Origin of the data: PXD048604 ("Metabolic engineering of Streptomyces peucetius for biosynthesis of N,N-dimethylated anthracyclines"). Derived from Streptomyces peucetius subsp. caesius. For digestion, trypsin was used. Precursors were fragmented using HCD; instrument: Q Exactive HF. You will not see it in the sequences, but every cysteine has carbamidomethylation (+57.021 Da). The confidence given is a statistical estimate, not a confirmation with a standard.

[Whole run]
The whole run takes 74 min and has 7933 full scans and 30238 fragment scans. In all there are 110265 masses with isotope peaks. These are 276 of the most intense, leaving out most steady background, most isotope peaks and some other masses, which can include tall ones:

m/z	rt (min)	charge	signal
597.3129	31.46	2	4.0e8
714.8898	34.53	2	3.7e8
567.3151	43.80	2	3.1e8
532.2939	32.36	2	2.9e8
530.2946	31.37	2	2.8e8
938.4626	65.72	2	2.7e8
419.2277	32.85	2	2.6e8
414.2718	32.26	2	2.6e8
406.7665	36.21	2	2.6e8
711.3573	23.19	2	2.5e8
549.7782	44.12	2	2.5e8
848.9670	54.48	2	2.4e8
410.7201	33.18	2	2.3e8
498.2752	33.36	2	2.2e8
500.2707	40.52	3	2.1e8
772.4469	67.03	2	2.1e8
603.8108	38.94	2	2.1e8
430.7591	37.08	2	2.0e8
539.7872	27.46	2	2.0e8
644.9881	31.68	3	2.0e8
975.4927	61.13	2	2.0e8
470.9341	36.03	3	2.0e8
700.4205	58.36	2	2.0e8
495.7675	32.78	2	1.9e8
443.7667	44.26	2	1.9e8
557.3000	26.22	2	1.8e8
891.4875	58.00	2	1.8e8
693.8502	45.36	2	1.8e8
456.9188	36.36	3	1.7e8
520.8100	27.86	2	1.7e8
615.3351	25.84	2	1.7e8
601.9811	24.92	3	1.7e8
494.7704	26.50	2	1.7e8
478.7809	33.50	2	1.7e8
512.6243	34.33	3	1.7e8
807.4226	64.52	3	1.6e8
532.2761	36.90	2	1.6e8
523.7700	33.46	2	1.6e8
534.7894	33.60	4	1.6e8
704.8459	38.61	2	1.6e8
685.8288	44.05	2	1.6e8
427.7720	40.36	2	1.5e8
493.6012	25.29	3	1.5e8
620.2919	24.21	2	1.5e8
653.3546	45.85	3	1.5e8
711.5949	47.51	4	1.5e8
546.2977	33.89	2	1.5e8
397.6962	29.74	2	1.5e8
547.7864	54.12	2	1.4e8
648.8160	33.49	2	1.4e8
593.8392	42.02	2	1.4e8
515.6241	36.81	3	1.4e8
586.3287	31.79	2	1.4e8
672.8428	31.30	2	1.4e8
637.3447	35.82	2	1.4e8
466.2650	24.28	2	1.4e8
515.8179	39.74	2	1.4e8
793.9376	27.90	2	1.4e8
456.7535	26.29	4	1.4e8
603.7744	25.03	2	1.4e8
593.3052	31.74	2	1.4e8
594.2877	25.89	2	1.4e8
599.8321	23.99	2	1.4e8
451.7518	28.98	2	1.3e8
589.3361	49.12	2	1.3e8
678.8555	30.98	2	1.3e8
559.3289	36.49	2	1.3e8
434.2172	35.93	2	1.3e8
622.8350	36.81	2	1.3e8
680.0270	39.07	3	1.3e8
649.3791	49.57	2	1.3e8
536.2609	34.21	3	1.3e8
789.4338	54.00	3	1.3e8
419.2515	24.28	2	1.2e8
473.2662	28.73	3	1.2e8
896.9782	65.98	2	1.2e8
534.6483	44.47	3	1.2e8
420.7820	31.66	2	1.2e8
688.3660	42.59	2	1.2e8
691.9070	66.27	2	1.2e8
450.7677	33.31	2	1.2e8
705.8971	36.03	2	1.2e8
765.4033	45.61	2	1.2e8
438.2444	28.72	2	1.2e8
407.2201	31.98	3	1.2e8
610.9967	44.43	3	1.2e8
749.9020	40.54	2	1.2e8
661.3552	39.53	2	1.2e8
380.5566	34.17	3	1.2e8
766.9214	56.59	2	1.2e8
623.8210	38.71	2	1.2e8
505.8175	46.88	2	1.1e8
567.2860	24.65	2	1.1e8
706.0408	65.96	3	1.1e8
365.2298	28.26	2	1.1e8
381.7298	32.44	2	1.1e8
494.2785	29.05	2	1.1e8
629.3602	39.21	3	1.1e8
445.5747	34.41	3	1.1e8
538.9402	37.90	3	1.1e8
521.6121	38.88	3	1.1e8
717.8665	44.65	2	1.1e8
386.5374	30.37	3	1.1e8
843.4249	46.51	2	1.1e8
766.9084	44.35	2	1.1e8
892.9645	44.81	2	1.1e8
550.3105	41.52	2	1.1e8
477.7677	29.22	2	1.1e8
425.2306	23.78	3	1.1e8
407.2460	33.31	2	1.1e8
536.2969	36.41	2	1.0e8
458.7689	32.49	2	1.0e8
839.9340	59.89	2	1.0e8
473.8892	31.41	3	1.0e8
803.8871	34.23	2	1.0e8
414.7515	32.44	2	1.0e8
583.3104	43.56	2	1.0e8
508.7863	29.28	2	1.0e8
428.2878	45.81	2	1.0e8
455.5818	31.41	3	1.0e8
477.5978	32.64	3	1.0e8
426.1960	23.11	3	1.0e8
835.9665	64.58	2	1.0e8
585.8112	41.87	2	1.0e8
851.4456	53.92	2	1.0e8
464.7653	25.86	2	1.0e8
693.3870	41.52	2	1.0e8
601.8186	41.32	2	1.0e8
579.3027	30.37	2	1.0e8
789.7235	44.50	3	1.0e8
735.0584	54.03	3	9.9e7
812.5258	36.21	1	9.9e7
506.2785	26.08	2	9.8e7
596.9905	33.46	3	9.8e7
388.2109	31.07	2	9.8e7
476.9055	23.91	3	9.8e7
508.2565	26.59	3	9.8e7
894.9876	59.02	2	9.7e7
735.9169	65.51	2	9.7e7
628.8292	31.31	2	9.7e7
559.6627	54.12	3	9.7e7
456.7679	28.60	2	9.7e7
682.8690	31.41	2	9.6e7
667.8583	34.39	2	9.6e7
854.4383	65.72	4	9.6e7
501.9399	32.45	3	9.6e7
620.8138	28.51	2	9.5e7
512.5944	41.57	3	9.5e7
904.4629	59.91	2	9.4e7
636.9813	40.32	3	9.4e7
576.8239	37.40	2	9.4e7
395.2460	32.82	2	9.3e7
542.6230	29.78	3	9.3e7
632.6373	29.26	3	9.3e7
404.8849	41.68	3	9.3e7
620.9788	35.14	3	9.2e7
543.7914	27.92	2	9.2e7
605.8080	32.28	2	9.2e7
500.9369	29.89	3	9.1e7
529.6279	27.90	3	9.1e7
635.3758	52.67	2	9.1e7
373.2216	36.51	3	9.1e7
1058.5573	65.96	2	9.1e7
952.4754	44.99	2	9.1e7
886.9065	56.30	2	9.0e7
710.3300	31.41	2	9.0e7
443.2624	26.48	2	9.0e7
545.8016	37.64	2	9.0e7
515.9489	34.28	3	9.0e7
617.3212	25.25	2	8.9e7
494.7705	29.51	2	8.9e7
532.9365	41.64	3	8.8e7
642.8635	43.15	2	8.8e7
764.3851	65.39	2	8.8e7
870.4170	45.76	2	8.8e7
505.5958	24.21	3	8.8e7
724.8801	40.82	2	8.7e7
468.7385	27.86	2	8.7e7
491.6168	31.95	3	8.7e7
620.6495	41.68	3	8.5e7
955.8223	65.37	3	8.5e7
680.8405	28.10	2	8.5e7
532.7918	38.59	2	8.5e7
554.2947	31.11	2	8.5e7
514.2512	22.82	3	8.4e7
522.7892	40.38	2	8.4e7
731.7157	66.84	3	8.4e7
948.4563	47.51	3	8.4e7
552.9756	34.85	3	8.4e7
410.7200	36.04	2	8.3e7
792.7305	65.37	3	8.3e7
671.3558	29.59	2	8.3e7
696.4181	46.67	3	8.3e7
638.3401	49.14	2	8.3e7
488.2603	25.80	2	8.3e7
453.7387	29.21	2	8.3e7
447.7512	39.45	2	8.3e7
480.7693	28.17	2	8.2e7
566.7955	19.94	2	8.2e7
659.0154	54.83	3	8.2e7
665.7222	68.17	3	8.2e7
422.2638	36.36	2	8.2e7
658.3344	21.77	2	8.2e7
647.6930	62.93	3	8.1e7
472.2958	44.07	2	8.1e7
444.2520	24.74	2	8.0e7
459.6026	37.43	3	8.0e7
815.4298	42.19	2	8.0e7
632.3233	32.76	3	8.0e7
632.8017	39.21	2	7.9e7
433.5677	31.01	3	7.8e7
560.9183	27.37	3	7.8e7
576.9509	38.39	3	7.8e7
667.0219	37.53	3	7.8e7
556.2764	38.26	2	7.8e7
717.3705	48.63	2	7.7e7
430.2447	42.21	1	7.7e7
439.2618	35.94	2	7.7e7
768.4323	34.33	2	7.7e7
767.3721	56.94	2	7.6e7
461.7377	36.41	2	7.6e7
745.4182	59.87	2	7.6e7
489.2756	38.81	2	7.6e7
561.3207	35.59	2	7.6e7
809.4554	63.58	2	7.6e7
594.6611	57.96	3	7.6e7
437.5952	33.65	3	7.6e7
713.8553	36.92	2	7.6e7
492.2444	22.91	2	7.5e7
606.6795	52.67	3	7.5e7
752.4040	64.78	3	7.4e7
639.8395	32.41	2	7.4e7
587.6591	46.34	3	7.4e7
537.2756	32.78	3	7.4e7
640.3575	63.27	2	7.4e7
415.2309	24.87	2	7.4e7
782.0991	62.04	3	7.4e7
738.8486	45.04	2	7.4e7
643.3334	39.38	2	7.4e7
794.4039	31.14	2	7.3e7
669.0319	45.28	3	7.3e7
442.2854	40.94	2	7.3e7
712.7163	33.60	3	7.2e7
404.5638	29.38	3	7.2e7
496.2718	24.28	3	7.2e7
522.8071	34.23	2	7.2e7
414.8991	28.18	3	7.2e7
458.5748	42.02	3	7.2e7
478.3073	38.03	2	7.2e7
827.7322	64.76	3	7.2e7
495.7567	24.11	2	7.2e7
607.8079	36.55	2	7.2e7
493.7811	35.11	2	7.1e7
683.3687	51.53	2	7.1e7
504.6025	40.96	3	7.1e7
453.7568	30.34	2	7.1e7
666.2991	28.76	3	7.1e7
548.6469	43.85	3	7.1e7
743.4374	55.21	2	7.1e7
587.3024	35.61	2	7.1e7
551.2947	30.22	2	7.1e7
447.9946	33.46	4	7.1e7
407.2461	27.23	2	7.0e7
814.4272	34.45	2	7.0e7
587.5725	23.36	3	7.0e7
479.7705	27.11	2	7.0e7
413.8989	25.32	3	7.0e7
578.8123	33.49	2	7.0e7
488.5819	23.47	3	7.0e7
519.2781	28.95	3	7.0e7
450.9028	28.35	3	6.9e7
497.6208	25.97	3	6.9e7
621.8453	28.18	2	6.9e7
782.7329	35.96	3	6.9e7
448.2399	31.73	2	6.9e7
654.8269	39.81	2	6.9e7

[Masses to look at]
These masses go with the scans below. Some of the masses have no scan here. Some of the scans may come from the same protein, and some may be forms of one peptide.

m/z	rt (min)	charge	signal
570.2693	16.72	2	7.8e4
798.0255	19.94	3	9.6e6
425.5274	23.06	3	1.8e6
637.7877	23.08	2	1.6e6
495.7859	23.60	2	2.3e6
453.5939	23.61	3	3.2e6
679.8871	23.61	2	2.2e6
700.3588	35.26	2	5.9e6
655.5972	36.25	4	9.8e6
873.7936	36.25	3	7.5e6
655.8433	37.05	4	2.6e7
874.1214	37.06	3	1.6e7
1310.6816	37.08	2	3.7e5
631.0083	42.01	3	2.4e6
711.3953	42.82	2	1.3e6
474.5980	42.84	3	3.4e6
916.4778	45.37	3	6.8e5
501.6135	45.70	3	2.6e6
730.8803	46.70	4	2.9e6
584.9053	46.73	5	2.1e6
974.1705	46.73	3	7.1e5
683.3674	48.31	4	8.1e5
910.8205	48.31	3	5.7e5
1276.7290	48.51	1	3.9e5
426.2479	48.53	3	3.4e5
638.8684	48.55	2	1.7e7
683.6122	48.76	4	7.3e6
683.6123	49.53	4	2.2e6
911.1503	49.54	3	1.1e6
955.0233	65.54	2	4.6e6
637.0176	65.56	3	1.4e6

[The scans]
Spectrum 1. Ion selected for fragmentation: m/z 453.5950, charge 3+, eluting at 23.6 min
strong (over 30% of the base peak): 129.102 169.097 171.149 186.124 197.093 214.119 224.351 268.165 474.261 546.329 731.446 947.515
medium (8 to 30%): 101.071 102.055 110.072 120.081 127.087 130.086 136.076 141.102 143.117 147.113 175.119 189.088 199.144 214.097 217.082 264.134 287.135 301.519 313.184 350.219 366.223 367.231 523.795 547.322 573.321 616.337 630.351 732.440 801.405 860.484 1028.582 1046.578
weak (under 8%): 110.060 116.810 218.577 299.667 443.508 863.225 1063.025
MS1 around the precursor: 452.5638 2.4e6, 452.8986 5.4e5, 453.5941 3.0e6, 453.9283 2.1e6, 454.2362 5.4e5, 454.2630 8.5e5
Fragment matches:
147.11	y1
546.33	y5
731.45	y7
366.22	y7^2
860.48	y8
947.52	y9
474.26	y9^2
1046.58	y10
523.80	y10^2
630.35	y12^2
214.12	b2
313.18	b3
129.10	y1-H2O
130.09	y1-NH3
1028.58	y10-H2O
197.09	b2-NH3
186.12	a2
171.15	int(VV-CO)
189.09	int(SE-CO)
199.14	int(VV)
217.08	int(SE)
287.14	int(GQT)
101.07	Q immonium
102.06	E immonium
Putative peptide: VNVVSEGKGQTLK [firm]
Protein: Peptidyl-prolyl cis-trans isomerase (OGH68_06850, A0ABY6I2K7)

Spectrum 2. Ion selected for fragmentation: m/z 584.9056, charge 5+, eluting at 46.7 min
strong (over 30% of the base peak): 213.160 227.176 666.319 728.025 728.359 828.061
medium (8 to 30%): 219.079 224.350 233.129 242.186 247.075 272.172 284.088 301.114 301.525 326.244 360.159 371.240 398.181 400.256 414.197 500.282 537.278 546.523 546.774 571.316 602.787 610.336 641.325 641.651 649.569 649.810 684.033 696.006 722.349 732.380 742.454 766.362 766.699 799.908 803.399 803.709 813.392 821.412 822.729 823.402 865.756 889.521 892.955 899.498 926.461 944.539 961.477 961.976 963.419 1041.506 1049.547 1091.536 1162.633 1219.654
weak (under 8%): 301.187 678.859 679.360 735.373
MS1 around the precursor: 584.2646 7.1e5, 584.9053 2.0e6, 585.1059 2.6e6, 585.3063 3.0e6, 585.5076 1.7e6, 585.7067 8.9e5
Fragment matches:
400.26	y4
742.45	y7
889.52	y8
1049.55	y9
1162.63	y10
1219.65	y11
610.34	y11^2
678.86	y12^2
799.91	y15^2
892.96	y17^2
961.48	y18^2
641.33	y18^3
1091.54	y20^2
728.03	y20^3
766.36	y21^3
828.06	y23^3
865.76	y24^3
213.16	b2
326.24	b3
301.11	int(GQD)
398.18	int(PYH)
414.20	int(LGQD)
679.36	y12^2 M+1
728.36	y20^3 M+1
766.70	y21^3 M+1
961.98	y18^2 M+1
Putative peptide: VLILGQDPYHGEGQGHGLCFSVRPGVK [firm]

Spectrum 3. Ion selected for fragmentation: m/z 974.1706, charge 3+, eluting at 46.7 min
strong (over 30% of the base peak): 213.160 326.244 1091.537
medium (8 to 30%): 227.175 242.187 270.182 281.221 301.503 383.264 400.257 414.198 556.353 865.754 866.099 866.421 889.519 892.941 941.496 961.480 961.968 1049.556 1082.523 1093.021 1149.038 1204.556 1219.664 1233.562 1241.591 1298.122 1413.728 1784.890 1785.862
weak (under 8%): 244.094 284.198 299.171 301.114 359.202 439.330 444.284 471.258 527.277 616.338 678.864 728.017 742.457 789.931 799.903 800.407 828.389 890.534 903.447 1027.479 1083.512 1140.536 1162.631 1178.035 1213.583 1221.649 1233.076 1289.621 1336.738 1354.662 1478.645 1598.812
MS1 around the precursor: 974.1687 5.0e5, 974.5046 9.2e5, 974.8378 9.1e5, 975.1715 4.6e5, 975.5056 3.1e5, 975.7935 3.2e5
The same neutral mass as scan 2, at another charge and at about the same time. Recurring here: scan 2's y10, y11, y12^2, y15^2, y17^2, y18^2, y20^2 and y24^3.
Fragment matches:
400.26	y4
556.35	y5
742.46	y7
889.52	y8
1049.56	y9
1162.63	y10
1219.66	y11
678.86	y12^2
1413.73	y13
1598.81	y15
799.90	y15^2
1784.89	y17
892.94	y17^2
961.48	y18^2
1091.54	y20^2
1149.04	y21^2
1241.59	y23^2
1298.12	y24^2
865.75	y24^3
1354.66	y25^2
903.45	y25^3
213.16	b2
326.24	b3
439.33	b4
1082.52	y20-H2O^2
1140.54	y21-NH3^2
1204.56	y22-NH3^2
1233.08	y23-NH3^2
1289.62	y24-NH3^2
227.18	int(LI)
244.09	int(QD)
284.20	int(ILG)
299.17	int(LGQ)
301.11	int(GQD)
414.20	int(LGQD)
800.41	y15^2 M+1
Putative peptide: VLILGQDPYHGEGQGHGLCFSVRPGVK [firm]

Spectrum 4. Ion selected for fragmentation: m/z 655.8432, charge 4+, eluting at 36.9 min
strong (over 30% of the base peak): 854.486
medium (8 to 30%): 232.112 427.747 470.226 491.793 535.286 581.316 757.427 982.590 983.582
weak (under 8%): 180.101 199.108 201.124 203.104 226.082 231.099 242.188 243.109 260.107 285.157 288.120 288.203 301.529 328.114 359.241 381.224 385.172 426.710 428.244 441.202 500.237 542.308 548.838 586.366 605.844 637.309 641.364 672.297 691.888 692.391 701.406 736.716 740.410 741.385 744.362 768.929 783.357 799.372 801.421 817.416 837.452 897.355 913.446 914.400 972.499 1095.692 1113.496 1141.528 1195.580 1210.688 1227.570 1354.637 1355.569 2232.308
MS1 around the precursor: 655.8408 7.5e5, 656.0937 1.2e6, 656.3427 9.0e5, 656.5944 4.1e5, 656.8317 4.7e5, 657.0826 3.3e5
Fragment matches:
288.20	y2
359.24	y3
586.37	y5
757.43	y7
854.49	y8
427.75	y8^2
982.59	y9
491.79	y9^2
1210.69	y11
605.84	y11^2
641.36	y12^2
691.89	y13^2
740.41	y14^2
768.93	y15^2
736.72	y21^3
817.42	y23^3
285.16	b3
1141.53	b11
837.45	y8-NH3
199.11	int(PT)
242.19	int(IK)
243.11	int(NQ)
288.12	int(TAD)
385.17	int(PTAD)
Putative peptide: GLNQGDRVEN[Deamidated]GPTADIKPGNNLALR [good]

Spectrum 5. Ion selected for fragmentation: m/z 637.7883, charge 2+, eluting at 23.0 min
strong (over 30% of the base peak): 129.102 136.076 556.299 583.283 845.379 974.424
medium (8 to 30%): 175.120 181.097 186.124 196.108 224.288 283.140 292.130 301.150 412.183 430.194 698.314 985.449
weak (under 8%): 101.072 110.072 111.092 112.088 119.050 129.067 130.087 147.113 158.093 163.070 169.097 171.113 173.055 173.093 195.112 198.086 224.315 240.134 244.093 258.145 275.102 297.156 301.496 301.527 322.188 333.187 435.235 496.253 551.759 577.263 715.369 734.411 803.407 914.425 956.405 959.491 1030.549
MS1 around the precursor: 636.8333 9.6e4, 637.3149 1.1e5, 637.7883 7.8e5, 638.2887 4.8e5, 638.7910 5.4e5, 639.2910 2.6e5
Fragment matches:
175.12	y1
496.25	y4
583.28	y5
698.31	y6
845.38	y7
974.42	y8
551.76	y9^2
173.06	b2
301.15	b3
430.19	b4
577.26	b5
158.09	y1-NH3
956.41	y8-H2O
283.14	b3-H2O
412.18	b4-H2O
186.12	int(GK)
240.13	int(KE-H2O)
258.15	int(KE)
112.09	R-NH3 immonium
136.08	Y immonium
Putative peptide: DGKEFDSSYAR [firm]
Protein: Peptidyl-prolyl cis-trans isomerase (OGH68_06850, A0ABY6I2K7)

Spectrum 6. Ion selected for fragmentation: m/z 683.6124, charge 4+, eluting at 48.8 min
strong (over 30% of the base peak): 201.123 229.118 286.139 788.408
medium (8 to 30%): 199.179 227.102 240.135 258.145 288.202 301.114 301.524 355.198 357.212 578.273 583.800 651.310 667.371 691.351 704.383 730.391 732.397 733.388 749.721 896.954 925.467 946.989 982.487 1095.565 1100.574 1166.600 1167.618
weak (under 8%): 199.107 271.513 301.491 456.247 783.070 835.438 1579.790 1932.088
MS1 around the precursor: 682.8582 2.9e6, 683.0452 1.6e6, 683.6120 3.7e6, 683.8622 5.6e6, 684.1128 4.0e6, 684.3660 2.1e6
Fragment matches:
578.27	y6
691.35	y7
788.41	y8
925.47	y9
982.49	y10
1095.57	y11
1166.60	y12
583.80	y12^2
704.38	y15^2
1579.79	y17
896.95	y19^2
783.07	y24^3
229.12	b2
286.14	b3
201.12	a2
258.15	a3
199.11	int(TP)
227.10	int(PE)
301.11	int(N[Deamidated]GGA)
355.20	int(PEK)
357.21	int(EKV)
456.25	int(TPEK)
667.37	int(PEKVNV)
Putative peptide: DLGVTPEKVNVN[Deamidated]GGAIALGHPIGMSGAR [fair]; else DLGVTPEKVN[Deamidated]VNGGAIALGHPIGMSGAR [speculative]
The site of the modification is ambiguous.
Protein: Probable acetyl-CoA acetyltransferase (OGH68_25190, A0ABY6IBR1), if the peptide is right

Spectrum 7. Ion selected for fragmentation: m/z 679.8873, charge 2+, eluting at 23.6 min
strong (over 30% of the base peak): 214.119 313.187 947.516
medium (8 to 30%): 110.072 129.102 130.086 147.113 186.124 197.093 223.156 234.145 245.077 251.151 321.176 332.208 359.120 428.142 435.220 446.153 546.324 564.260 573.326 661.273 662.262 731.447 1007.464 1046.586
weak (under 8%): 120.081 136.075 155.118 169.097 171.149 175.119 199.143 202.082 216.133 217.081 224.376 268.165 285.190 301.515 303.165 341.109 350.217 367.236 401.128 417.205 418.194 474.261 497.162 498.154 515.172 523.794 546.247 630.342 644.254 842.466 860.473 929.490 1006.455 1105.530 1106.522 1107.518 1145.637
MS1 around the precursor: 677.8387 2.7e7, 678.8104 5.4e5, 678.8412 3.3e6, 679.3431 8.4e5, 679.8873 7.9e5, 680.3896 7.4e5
The same neutral mass as scan 1, in a different charge state and at about the same time. Recurring here: that scan's y5, y7, y8, y9, y9^2, y10, y10^2 and y12^2.
Fragment matches:
147.11	y1
546.32	y5
731.45	y7
860.47	y8
947.52	y9
474.26	y9^2
1046.59	y10
523.79	y10^2
1145.64	y11
573.33	y11^2
630.34	y12^2
214.12	b2
313.19	b3
129.10	y1-H2O
130.09	y1-NH3
842.47	y8-H2O
929.49	y9-H2O
197.09	b2-NH3
186.12	a2
285.19	a3
171.15	int(VV-CO)
199.14	int(VV)
217.08	int(SE)
Putative peptide: VNVVSEGKGQTLK [firm]
Protein: Peptidyl-prolyl cis-trans isomerase (OGH68_06850, A0ABY6I2K7)

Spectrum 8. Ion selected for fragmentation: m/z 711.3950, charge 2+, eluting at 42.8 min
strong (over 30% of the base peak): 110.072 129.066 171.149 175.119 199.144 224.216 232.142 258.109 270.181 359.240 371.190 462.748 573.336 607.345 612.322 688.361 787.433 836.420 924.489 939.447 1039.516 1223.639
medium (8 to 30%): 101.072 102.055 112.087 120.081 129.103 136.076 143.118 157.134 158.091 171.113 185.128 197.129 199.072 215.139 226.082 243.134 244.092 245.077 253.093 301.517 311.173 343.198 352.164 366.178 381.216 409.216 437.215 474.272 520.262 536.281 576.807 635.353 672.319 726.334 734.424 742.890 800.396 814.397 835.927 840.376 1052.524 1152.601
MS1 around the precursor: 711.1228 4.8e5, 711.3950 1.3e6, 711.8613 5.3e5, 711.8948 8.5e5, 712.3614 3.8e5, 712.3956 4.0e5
Fragment matches:
175.12	y1
359.24	y3
474.27	y4
573.34	y5
688.36	y6
787.43	y7
924.49	y8
462.75	y8^2
1039.52	y9
520.26	y9^2
1152.60	y10
576.81	y10^2
1223.64	y11
612.32	y11^2
199.14	b2
270.18	b3
635.35	b6
734.42	b7
158.09	y1-NH3
171.15	a2
143.12	int(VA-CO)
157.13	int(AL-CO)
171.11	int(VA)
185.13	int(AL)
253.09	int(DH)
352.16	int(DHV)
366.18	int(LDH)
437.22	int(ALDH)
110.07	H immonium
112.09	R-NH3 immonium
Putative peptide: VVALDHVDVDIAR [firm]
Protein: ABC transporter ATP-binding protein (OGH68_14380, A0ABY6I6B7)

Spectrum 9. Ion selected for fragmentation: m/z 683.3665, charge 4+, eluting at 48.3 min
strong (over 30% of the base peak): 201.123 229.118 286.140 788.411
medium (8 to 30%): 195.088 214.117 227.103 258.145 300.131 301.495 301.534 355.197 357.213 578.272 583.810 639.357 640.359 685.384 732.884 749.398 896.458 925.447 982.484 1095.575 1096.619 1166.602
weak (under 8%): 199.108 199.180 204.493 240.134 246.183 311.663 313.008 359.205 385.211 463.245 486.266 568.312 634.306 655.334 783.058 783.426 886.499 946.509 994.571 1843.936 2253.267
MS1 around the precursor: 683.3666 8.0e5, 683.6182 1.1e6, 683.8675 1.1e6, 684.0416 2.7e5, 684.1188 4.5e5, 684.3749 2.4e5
Fragment matches:
578.27	y6
788.41	y8
463.25	y9^2
982.48	y10
1095.58	y11
1166.60	y12
583.81	y12^2
640.36	y13^2
732.88	y16^2
896.46	y19^2
229.12	b2
286.14	b3
385.21	b4
568.31	b11-NH3^2
201.12	a2
258.15	a3
357.21	a4
195.09	int(GH)
199.11	int(TP)
214.12	int(VN)
227.10	int(PE)
300.13	int(NGGA)
355.20	int(PEK)
Putative peptide: DLGVTPEKVNVNGGAIALGHPIGMSGAR [good]
Protein: Probable acetyl-CoA acetyltransferase (OGH68_25190, A0ABY6IBR1)

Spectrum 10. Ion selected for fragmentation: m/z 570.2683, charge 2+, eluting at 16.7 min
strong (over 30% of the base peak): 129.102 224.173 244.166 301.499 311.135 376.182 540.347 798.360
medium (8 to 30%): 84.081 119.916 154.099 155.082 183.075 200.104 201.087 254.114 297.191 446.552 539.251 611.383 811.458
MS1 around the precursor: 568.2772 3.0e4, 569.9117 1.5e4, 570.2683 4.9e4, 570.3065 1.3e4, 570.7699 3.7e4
Fragment matches:
376.18	y3
539.25	y4
798.36	y7
200.10	b2
129.10	y1-H2O
183.08	b2-NH3
254.11	b3-NH3
84.08	K-NH3 immonium
Putative peptide: QAAASTAYNDK [fair]

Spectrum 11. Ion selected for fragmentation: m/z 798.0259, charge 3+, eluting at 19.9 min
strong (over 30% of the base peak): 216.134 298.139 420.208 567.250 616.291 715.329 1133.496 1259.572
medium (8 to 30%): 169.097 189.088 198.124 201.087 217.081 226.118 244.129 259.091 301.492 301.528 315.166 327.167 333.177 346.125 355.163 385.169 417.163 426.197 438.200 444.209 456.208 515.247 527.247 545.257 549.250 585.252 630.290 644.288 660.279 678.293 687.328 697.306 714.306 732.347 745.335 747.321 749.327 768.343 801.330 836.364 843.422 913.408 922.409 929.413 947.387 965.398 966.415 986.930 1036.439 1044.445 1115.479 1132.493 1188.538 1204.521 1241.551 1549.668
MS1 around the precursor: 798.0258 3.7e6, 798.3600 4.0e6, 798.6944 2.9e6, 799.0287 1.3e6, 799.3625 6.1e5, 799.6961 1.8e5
Fragment matches: none made
Putative peptide: no confident match

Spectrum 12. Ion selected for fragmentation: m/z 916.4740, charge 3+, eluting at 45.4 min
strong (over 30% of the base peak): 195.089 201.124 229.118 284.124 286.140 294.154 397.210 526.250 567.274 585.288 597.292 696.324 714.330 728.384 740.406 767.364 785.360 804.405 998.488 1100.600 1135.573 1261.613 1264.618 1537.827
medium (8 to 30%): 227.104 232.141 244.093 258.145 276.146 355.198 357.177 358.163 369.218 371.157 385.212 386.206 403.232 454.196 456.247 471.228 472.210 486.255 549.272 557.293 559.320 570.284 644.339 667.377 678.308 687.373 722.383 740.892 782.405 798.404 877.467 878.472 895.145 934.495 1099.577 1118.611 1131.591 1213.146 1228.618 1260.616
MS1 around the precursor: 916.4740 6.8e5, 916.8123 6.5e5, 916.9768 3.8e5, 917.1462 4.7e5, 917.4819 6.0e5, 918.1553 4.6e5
Compared with scan 9, this peptide measures about 16.96 Da heavier. Recurring here: scan 9's b2, b3 and b4.
Fragment matches:
804.41	y8
998.49	y10
740.89	y16^2
798.40	y17^2
1131.59	y23^2
229.12	b2
286.14	b3
385.21	b4
486.26	b5
740.41	y8-CH4SO
877.47	y9-CH4SO
1118.61	y12-CH4SO
201.12	a2
258.15	a3
895.15	parent-CH4SO^3
Putative peptide: DLGVTPEKVNVN[Deamidated]GGAIALGHPIGM[Oxidation]SGAR [good]
Protein: Probable acetyl-CoA acetyltransferase (OGH68_25190, A0ABY6IBR1)

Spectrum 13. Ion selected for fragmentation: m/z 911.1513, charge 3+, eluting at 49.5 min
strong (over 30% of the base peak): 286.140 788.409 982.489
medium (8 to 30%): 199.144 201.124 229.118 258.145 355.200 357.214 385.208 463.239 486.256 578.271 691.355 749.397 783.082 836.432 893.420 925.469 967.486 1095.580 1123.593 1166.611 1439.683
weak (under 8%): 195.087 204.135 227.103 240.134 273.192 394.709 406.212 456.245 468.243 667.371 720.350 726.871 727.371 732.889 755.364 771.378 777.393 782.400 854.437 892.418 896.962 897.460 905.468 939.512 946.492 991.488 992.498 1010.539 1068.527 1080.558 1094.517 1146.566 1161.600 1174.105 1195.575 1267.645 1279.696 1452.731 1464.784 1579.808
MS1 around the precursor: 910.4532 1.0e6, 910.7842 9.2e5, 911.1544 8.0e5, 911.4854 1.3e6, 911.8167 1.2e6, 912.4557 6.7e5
Relative to scan 9, the neutral mass is about 1.00 Da heavier. The peaks in common include scan 9's b4, y6, y8, y9^2, y10, y11, y12 and y16^2. Shifted by that mass, divided by the ion's charge: scan 9's y19^2 to 896.96.
Fragment matches:
578.27	y6
691.36	y7
788.41	y8
394.71	y8^2
925.47	y9
463.24	y9^2
982.49	y10
1095.58	y11
1166.61	y12
1279.70	y13
1464.78	y16
732.89	y16^2
1579.81	y17
896.96	y19^2
946.49	y20^2
1010.54	y21^2
1123.59	y23^2
1174.11	y24^2
229.12	b2
286.14	b3
385.21	b4
486.26	b5
939.51	b9
1267.65	b12
1452.73	b15
726.87	b15^2
771.38	y8-NH3
468.24	b5-H2O
201.12	a2
258.15	a3
357.21	a4
905.47	parent-NH3^3
195.09	int(GH)
227.10	int(PE)
355.20	int(PEK)
456.25	int(TPEK)
727.37	b15^2 M+1
897.46	y19^2 M+1
Putative peptide: DLGVTPEKVNVN[Deamidated]GGAIALGHPIGMSGAR [good]
Protein: Probable acetyl-CoA acetyltransferase (OGH68_25190, A0ABY6IBR1)

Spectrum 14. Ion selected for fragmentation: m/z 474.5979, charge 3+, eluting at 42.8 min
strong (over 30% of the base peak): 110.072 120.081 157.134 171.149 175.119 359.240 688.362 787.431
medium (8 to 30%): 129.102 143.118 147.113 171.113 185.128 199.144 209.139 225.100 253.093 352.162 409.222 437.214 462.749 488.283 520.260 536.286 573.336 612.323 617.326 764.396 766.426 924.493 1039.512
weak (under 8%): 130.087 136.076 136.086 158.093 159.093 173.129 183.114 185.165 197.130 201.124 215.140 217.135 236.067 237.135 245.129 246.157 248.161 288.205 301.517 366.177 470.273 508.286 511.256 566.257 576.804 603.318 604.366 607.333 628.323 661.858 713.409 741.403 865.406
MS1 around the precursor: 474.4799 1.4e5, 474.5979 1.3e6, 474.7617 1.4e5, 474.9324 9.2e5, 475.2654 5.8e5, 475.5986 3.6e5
The same neutral mass as scan 8, in a different charge state and at about the same time. The peaks in common include that scan's y6, y7, y8, y8^2, y9, y9^2, y10^2 and y11^2.
Fragment matches:
175.12	y1
246.16	y2
359.24	y3
573.34	y5
688.36	y6
787.43	y7
924.49	y8
462.75	y8^2
1039.51	y9
520.26	y9^2
576.80	y10^2
612.32	y11^2
661.86	y12^2
199.14	b2
158.09	y1-NH3
511.26	y9-H2O^2
603.32	y11-H2O^2
171.15	a2
143.12	int(VA-CO)
157.13	int(AL-CO)
171.11	int(VA)
185.13	int(AL)
209.14	int(HV-CO)
225.10	int(DH-CO)
237.14	int(HV)
253.09	int(DH)
352.16	int(DHV)
366.18	int(LDH)
437.21	int(ALDH)
110.07	H immonium
Putative peptide: VVALDHVDVDIAR [firm]
Protein: ABC transporter ATP-binding protein (OGH68_14380, A0ABY6I6B7)

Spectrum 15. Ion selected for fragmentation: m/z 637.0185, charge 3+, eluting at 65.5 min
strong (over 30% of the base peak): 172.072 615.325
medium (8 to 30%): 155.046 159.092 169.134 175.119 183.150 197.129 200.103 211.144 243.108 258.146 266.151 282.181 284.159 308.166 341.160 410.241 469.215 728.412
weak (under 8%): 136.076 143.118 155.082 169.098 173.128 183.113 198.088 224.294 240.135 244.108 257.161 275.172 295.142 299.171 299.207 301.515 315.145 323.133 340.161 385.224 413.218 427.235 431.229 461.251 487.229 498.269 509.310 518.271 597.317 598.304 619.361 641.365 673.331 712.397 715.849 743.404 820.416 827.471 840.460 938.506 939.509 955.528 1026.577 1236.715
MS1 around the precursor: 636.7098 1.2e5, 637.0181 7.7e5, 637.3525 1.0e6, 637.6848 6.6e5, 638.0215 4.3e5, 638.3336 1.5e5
Fragment matches:
275.17	y2
461.25	y3
518.27	y4
615.33	y5
308.17	y5^2
728.41	y6
827.47	y7
955.53	y8
1026.58	y9
1236.72	y11
172.07	b2
243.11	b3
340.16	b4
673.33	b7
257.16	y2-H2O
258.15	y2-NH3
598.30	y5-NH3
938.51	y8-NH3
155.05	b2-NH3
323.13	b4-NH3
155.08	int(PG)
169.10	int(AP)
169.13	int(PV-CO)
183.15	int(PL-CO)
197.13	int(PV)
200.10	int(AQ)
211.14	int(PL)
244.11	int(GW)
266.15	int(PVS-H2O)
282.18	int(PLA)
284.16	int(PVS)
299.17	int(AQV)
315.15	int(WQ)
341.16	int(PGW)
410.24	int(PLAQ)
431.23	int(PVSF)
509.31	int(PLAQV)
641.37	int(PVSFPL)
159.09	W immonium
Putative peptide: GNAPVSFPLAQVIPGWQK [firm]
Protein: Peptidyl-prolyl cis-trans isomerase (OGH68_06850, A0ABY6I2K7)

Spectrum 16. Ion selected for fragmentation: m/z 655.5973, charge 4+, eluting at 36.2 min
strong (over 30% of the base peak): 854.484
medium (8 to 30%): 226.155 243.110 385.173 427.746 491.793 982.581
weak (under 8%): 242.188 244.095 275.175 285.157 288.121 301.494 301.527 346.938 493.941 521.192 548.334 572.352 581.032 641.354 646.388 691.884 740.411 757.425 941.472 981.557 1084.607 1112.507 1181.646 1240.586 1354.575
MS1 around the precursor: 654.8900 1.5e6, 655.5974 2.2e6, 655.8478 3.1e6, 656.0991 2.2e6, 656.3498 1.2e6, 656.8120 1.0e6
Relative to scan 4, the neutral mass is about 0.98 Da lighter. Recurring here: scan 4's b3, y7, y8, y8^2, y9, y9^2, y13^2 and y14^2.
Fragment matches:
757.43	y7
854.48	y8
427.75	y8^2
982.58	y9
491.79	y9^2
548.33	y10^2
691.88	y13^2
740.41	y14^2
493.94	y14^3
285.16	b3
226.16	int(KP)
242.19	int(IK)
243.11	int(NQ)
288.12	int(TAD)
385.17	int(PTAD)
Putative peptide: GLNQGDRVENGPTADIKPGNNLALR [good]

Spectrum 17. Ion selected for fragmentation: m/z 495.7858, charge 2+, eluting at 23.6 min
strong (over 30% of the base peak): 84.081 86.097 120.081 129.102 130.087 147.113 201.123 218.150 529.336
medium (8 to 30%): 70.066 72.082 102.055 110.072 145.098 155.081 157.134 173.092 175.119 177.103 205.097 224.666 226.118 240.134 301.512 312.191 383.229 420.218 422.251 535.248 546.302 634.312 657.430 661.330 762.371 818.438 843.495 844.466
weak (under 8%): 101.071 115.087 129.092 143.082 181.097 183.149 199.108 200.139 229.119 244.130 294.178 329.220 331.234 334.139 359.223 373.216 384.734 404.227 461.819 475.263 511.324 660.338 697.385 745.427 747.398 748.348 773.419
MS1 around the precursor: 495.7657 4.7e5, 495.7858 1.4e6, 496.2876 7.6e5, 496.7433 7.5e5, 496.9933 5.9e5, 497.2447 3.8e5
Fragment matches:
147.11	y1
218.15	y2
331.23	y3
529.34	y5
657.43	y6
329.22	y6^2
843.50	y8
422.25	y8^2
205.10	b2
334.14	b3
660.34	b6
773.42	b7
844.47	b8
129.10	y1-H2O
130.09	y1-NH3
200.14	y2-H2O
201.12	y2-NH3
511.32	y5-H2O
384.73	y7-H2O^2
177.10	a2
745.43	a7
181.10	int(PT-H2O)
199.11	int(PT)
312.19	int(PTL)
383.23	int(PTLA)
70.07	P immonium
84.08	K-NH3 immonium
86.10	L/I immonium
102.06	E immonium
120.08	F immonium
Putative peptide: FGEKPTLAK [firm]
Protein: Peptidyl-prolyl cis-trans isomerase (OGH68_06850, A0ABY6I2K7)

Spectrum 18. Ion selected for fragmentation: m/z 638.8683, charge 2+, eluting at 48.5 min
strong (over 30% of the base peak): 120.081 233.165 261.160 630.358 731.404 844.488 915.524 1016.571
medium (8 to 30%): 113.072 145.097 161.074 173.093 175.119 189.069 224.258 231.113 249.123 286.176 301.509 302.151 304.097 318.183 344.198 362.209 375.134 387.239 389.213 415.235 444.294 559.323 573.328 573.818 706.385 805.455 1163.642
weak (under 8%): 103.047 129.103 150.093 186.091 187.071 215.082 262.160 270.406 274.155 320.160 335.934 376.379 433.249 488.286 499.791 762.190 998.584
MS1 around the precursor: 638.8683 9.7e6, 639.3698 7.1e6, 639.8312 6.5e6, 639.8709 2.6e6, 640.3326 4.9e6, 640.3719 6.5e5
Fragment matches:
175.12	y1
444.29	y4
573.33	y5
630.36	y6
731.40	y7
844.49	y8
915.52	y9
1016.57	y10
1163.64	y11
261.16	b2
362.21	b3
433.25	b4
499.79	y10-H2O^2
573.82	y11-NH3^2
344.20	b3-H2O
415.24	b4-H2O
233.17	a2
145.10	int(TA-CO)
173.09	int(TA)
187.07	int(GE)
231.11	int(FT-H2O)
249.12	int(FT)
286.18	int(TAL)
302.15	int(FTA-H2O)
320.16	int(FTA)
120.08	F immonium
Putative peptide: IFTALTGEVAVR [firm]
Probably mixed in: GMDAVVFAVGNAK/2 at m/z 639.83, with b2 189.07, b3 304.10, b4 375.13, y4 389.21, y5 488.29, y6 559.32, y7 706.39, y8 805.46

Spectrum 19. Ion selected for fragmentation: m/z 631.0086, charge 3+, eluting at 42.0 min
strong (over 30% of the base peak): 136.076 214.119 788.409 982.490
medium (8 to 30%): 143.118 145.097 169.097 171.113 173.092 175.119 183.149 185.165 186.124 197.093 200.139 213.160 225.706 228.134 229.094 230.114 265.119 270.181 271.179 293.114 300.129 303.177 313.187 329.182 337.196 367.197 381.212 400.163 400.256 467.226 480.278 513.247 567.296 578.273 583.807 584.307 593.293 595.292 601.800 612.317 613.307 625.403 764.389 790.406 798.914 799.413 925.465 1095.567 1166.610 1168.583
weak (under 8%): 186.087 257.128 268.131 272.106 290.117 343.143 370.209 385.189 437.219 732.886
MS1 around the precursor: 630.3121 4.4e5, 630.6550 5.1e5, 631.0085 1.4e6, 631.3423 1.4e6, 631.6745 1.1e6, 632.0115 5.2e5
Relative to scan 9, the neutral mass is about 839.43 Da lighter. Shared peaks include that scan's y6, y8, y10, y11, y12, y12^2 and y16^2.
Fragment matches:
175.12	y1
303.18	y3
578.27	y6
788.41	y8
925.47	y9
982.49	y10
1095.57	y11
1166.61	y12
583.81	y12^2
732.89	y16^2
214.12	b2
313.19	b3
612.32	b7
197.09	b2-NH3
467.23	b5-NH3
595.29	b7-NH3
186.12	a2
143.12	int(LG-CO)
171.11	int(LG)
186.09	int(GGA)
229.09	int(NGG)
300.13	int(NGGA)
584.31	y12^2 M+1
Putative peptide: VNVNGGAIALGHPIGMSGAR [firm]
Protein: Probable acetyl-CoA acetyltransferase (OGH68_25190, A0ABY6IBR1)

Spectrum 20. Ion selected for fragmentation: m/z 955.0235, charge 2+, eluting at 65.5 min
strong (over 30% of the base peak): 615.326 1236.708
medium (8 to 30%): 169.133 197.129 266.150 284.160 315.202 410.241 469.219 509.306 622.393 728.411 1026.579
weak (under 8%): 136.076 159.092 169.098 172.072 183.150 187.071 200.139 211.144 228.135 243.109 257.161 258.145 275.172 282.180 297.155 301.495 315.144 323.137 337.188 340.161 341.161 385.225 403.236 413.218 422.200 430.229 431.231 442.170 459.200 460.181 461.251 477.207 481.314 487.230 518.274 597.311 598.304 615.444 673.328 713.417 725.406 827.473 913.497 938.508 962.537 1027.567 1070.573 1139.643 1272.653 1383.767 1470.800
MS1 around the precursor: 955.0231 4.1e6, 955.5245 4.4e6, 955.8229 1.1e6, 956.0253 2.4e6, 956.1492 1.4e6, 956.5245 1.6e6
The same neutral mass as scan 15, at another charge and at about the same time. Shared peaks include scan 15's y2, y3, y4, y5, y6, y7, y9 and y11.
Fragment matches:
275.17	y2
461.25	y3
518.27	y4
615.33	y5
728.41	y6
827.47	y7
1026.58	y9
1139.64	y10
1236.71	y11
1383.77	y12
1470.80	y13
172.07	b2
243.11	b3
340.16	b4
673.33	b7
257.16	y2-H2O
258.15	y2-NH3
598.30	y5-NH3
938.51	y8-NH3
323.14	b4-NH3
422.20	b5-NH3
169.10	int(AP)
169.13	int(PV-CO)
183.15	int(PL-CO)
197.13	int(PV)
211.14	int(PL)
266.15	int(PVS-H2O)
282.18	int(PLA)
284.16	int(PVS)
315.14	int(WQ)
341.16	int(PGW)
410.24	int(PLAQ)
431.23	int(PVSF)
469.22	int(PGWQ)
509.31	int(PLAQV)
622.39	int(PLAQVI)
159.09	W immonium
Putative peptide: GNAPVSFPLAQVIPGWQK [firm]
Protein: Peptidyl-prolyl cis-trans isomerase (OGH68_06850, A0ABY6I2K7)
Probably mixed in: NLPVGHGLNAATGEYVDMIAEGIIDPAK/3 at m/z 955.82, with b2 228.14, y3 315.20, y4 430.23, y7 713.42, y9 913.50, y12 1272.65

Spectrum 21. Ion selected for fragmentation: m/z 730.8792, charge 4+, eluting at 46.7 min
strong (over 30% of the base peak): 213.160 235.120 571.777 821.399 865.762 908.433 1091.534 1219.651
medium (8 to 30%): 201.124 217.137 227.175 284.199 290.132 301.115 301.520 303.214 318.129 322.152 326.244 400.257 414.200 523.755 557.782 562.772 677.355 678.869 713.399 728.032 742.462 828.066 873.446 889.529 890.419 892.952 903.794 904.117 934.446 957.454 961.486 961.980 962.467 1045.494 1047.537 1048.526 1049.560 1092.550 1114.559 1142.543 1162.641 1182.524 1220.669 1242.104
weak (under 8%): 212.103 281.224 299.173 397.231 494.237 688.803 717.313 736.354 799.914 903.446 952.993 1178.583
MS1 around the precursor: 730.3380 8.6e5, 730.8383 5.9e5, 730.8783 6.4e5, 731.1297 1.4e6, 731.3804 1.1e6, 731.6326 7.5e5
Same neutral mass as scan 3, in a different charge state and at about the same time. Shared peaks include that scan's y11, y12^2, y15^2, y17^2, y18^2, y20^2, y24^3 and y25^3.
Fragment matches:
400.26	y4
742.46	y7
889.53	y8
1049.56	y9
1162.64	y10
1219.65	y11
678.87	y12^2
799.91	y15^2
892.95	y17^2
961.49	y18^2
1091.53	y20^2
728.03	y20^3
828.07	y23^3
865.76	y24^3
903.45	y25^3
213.16	b2
326.24	b3
873.45	b24^3
284.20	int(ILG)
299.17	int(LGQ)
301.12	int(GQD)
414.20	int(LGQD)
961.98	y18^2 M+1
Putative peptide: VLILGQDPYHGEGQGHGLCFSVRPGVK [firm]
Probably mixed in: MWPHSPMVGFDR/2 at m/z 730.34, with b2 318.13, y4 494.24, y7 821.40, y8 908.43, y9 1045.49, y10 1142.54

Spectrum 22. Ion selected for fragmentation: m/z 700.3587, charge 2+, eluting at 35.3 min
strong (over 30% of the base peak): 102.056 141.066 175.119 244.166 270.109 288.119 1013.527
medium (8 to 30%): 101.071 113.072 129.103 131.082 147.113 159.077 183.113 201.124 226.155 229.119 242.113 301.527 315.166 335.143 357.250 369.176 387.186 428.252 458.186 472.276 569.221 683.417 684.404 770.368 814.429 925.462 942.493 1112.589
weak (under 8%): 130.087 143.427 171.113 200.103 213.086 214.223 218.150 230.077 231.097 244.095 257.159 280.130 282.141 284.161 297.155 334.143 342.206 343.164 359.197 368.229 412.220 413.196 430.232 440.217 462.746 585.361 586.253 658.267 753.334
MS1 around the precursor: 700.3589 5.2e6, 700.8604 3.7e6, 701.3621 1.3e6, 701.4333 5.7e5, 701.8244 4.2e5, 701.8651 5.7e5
Fragment matches:
147.11	y1
244.17	y2
357.25	y3
472.28	y4
585.36	y5
814.43	y7
942.49	y8
1013.53	y9
1112.59	y10
159.08	b2
288.12	b3
387.19	b4
129.10	y1-H2O
130.09	y1-NH3
226.16	y2-H2O
925.46	y8-NH3
462.75	y8-H2O^2
141.07	b2-H2O
270.11	b3-H2O
369.18	b4-H2O
440.22	b5-H2O
131.08	a2
171.11	int(VA)
200.10	int(AQ)
201.12	int(EV-CO)
213.09	int(TE-H2O)
229.12	int(EV)
230.08	int(DN)
231.10	int(TE)
244.10	int(QD)
343.16	int(DNI)
458.19	int(DNID)
101.07	Q immonium
102.06	E immonium
Putative peptide: GTEVAQDNIDLPK [firm]
Protein: Peptidyl-prolyl cis-trans isomerase (OGH68_06850, A0ABY6I2K7)

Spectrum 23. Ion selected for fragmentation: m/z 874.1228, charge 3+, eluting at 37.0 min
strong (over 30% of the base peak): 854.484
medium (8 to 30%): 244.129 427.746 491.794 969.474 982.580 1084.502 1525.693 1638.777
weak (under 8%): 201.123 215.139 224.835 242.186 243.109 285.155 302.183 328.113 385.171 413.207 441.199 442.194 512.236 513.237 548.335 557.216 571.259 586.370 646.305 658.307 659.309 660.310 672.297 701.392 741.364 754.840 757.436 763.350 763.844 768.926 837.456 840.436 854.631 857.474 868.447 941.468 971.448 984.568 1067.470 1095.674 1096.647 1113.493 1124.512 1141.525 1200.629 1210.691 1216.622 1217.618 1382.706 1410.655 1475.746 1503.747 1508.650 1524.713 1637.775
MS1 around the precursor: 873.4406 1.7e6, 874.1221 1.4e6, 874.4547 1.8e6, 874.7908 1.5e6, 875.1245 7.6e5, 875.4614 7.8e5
The same neutral mass as scan 4, at another charge and at about the same time. Shared peaks include that scan's y5, y7, y8, y8^2, y9, y9^2, y11 and y15^2.
Fragment matches:
586.37	y5
757.44	y7
854.48	y8
427.75	y8^2
982.58	y9
491.79	y9^2
1095.67	y10
548.34	y10^2
1210.69	y11
768.93	y15^2
285.16	b3
741.36	b7
840.44	b8
969.47	b9
1084.50	b10
1141.53	b11
571.26	b11^2
1410.66	b14
1525.69	b15
763.35	b15^2
1638.78	b16
837.46	y8-NH3
1216.62	y23-H2O^2
1067.47	b10-NH3
1124.51	b11-NH3
1508.65	b15-NH3
754.84	b15-NH3^2
868.45	parent-NH3^3
242.19	int(IK)
243.11	int(NQ)
385.17	int(PTAD)
Putative peptide: GLNQGDRVEN[Deamidated]GPTADIKPGNNLALR [firm]

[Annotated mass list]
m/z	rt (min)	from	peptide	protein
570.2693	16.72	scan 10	QAAASTAYNDK (uncertain)	-
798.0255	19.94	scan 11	unknown	-
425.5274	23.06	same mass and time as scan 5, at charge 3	DGKEFDSSYAR	Peptidyl-prolyl cis-trans isomerase (A0ABY6I2K7)
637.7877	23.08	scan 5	DGKEFDSSYAR	Peptidyl-prolyl cis-trans isomerase (A0ABY6I2K7)
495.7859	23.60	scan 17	FGEKPTLAK	Peptidyl-prolyl cis-trans isomerase (A0ABY6I2K7)
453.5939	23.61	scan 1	VNVVSEGKGQTLK	Peptidyl-prolyl cis-trans isomerase (A0ABY6I2K7)
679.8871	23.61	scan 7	VNVVSEGKGQTLK	Peptidyl-prolyl cis-trans isomerase (A0ABY6I2K7)
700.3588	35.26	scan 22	GTEVAQDNIDLPK	Peptidyl-prolyl cis-trans isomerase (A0ABY6I2K7)
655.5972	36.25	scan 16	GLNQGDRVENGPTADIKPGNNLALR	-
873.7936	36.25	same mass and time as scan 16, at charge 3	GLNQGDRVENGPTADIKPGNNLALR	-
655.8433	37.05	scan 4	GLNQGDRVEN[Deamidated]GPTADIKPGNNLALR	-
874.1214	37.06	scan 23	GLNQGDRVEN[Deamidated]GPTADIKPGNNLALR	-
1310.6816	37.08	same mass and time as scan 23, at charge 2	GLNQGDRVEN[Deamidated]GPTADIKPGNNLALR	-
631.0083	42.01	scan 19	VNVNGGAIALGHPIGMSGAR	Probable acetyl-CoA acetyltransferase (A0ABY6IBR1)
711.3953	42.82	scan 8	VVALDHVDVDIAR	ABC transporter ATP-binding protein (A0ABY6I6B7)
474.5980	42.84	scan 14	VVALDHVDVDIAR	ABC transporter ATP-binding protein (A0ABY6I6B7)
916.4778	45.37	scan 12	DLGVTPEKVNVN[Deamidated]GGAIALGHPIGM[Oxidation]SGAR	Probable acetyl-CoA acetyltransferase (A0ABY6IBR1)
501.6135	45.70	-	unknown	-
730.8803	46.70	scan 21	VLILGQDPYHGEGQGHGLCFSVRPGVK	-
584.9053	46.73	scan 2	VLILGQDPYHGEGQGHGLCFSVRPGVK	-
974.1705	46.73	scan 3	VLILGQDPYHGEGQGHGLCFSVRPGVK	-
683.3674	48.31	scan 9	DLGVTPEKVNVNGGAIALGHPIGMSGAR	Probable acetyl-CoA acetyltransferase (A0ABY6IBR1)
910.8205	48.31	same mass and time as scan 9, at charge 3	DLGVTPEKVNVNGGAIALGHPIGMSGAR	Probable acetyl-CoA acetyltransferase (A0ABY6IBR1)
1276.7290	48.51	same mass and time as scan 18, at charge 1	IFTALTGEVAVR	-
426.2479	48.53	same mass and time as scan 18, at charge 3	IFTALTGEVAVR	-
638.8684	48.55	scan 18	IFTALTGEVAVR	-
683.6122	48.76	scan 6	DLGVTPEKVNVN[Deamidated]GGAIALGHPIGMSGAR (uncertain)	Probable acetyl-CoA acetyltransferase (A0ABY6IBR1), if the peptide is right
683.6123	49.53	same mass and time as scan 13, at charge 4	DLGVTPEKVNVN[Deamidated]GGAIALGHPIGMSGAR	Probable acetyl-CoA acetyltransferase (A0ABY6IBR1)
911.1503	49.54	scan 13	DLGVTPEKVNVN[Deamidated]GGAIALGHPIGMSGAR	Probable acetyl-CoA acetyltransferase (A0ABY6IBR1)
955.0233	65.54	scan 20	GNAPVSFPLAQVIPGWQK	Peptidyl-prolyl cis-trans isomerase (A0ABY6I2K7)
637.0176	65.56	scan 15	GNAPVSFPLAQVIPGWQK	Peptidyl-prolyl cis-trans isomerase (A0ABY6I2K7)

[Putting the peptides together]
- Scans 1, 5, 7, 15, 17, 20 and 22: 5 peptides of Peptidyl-prolyl cis-trans isomerase (OGH68_06850, A0ABY6I2K7). These scans cover residues 46-54, 65-77, 175-187 and 240-268 of its 313 residues.
- Scans 9, 12, 13 and 19: 2 peptides of Probable acetyl-CoA acetyltransferase (OGH68_25190, A0ABY6IBR1). These scans cover residues 335-362 of its 400 residues. Scan 6 may belong here too.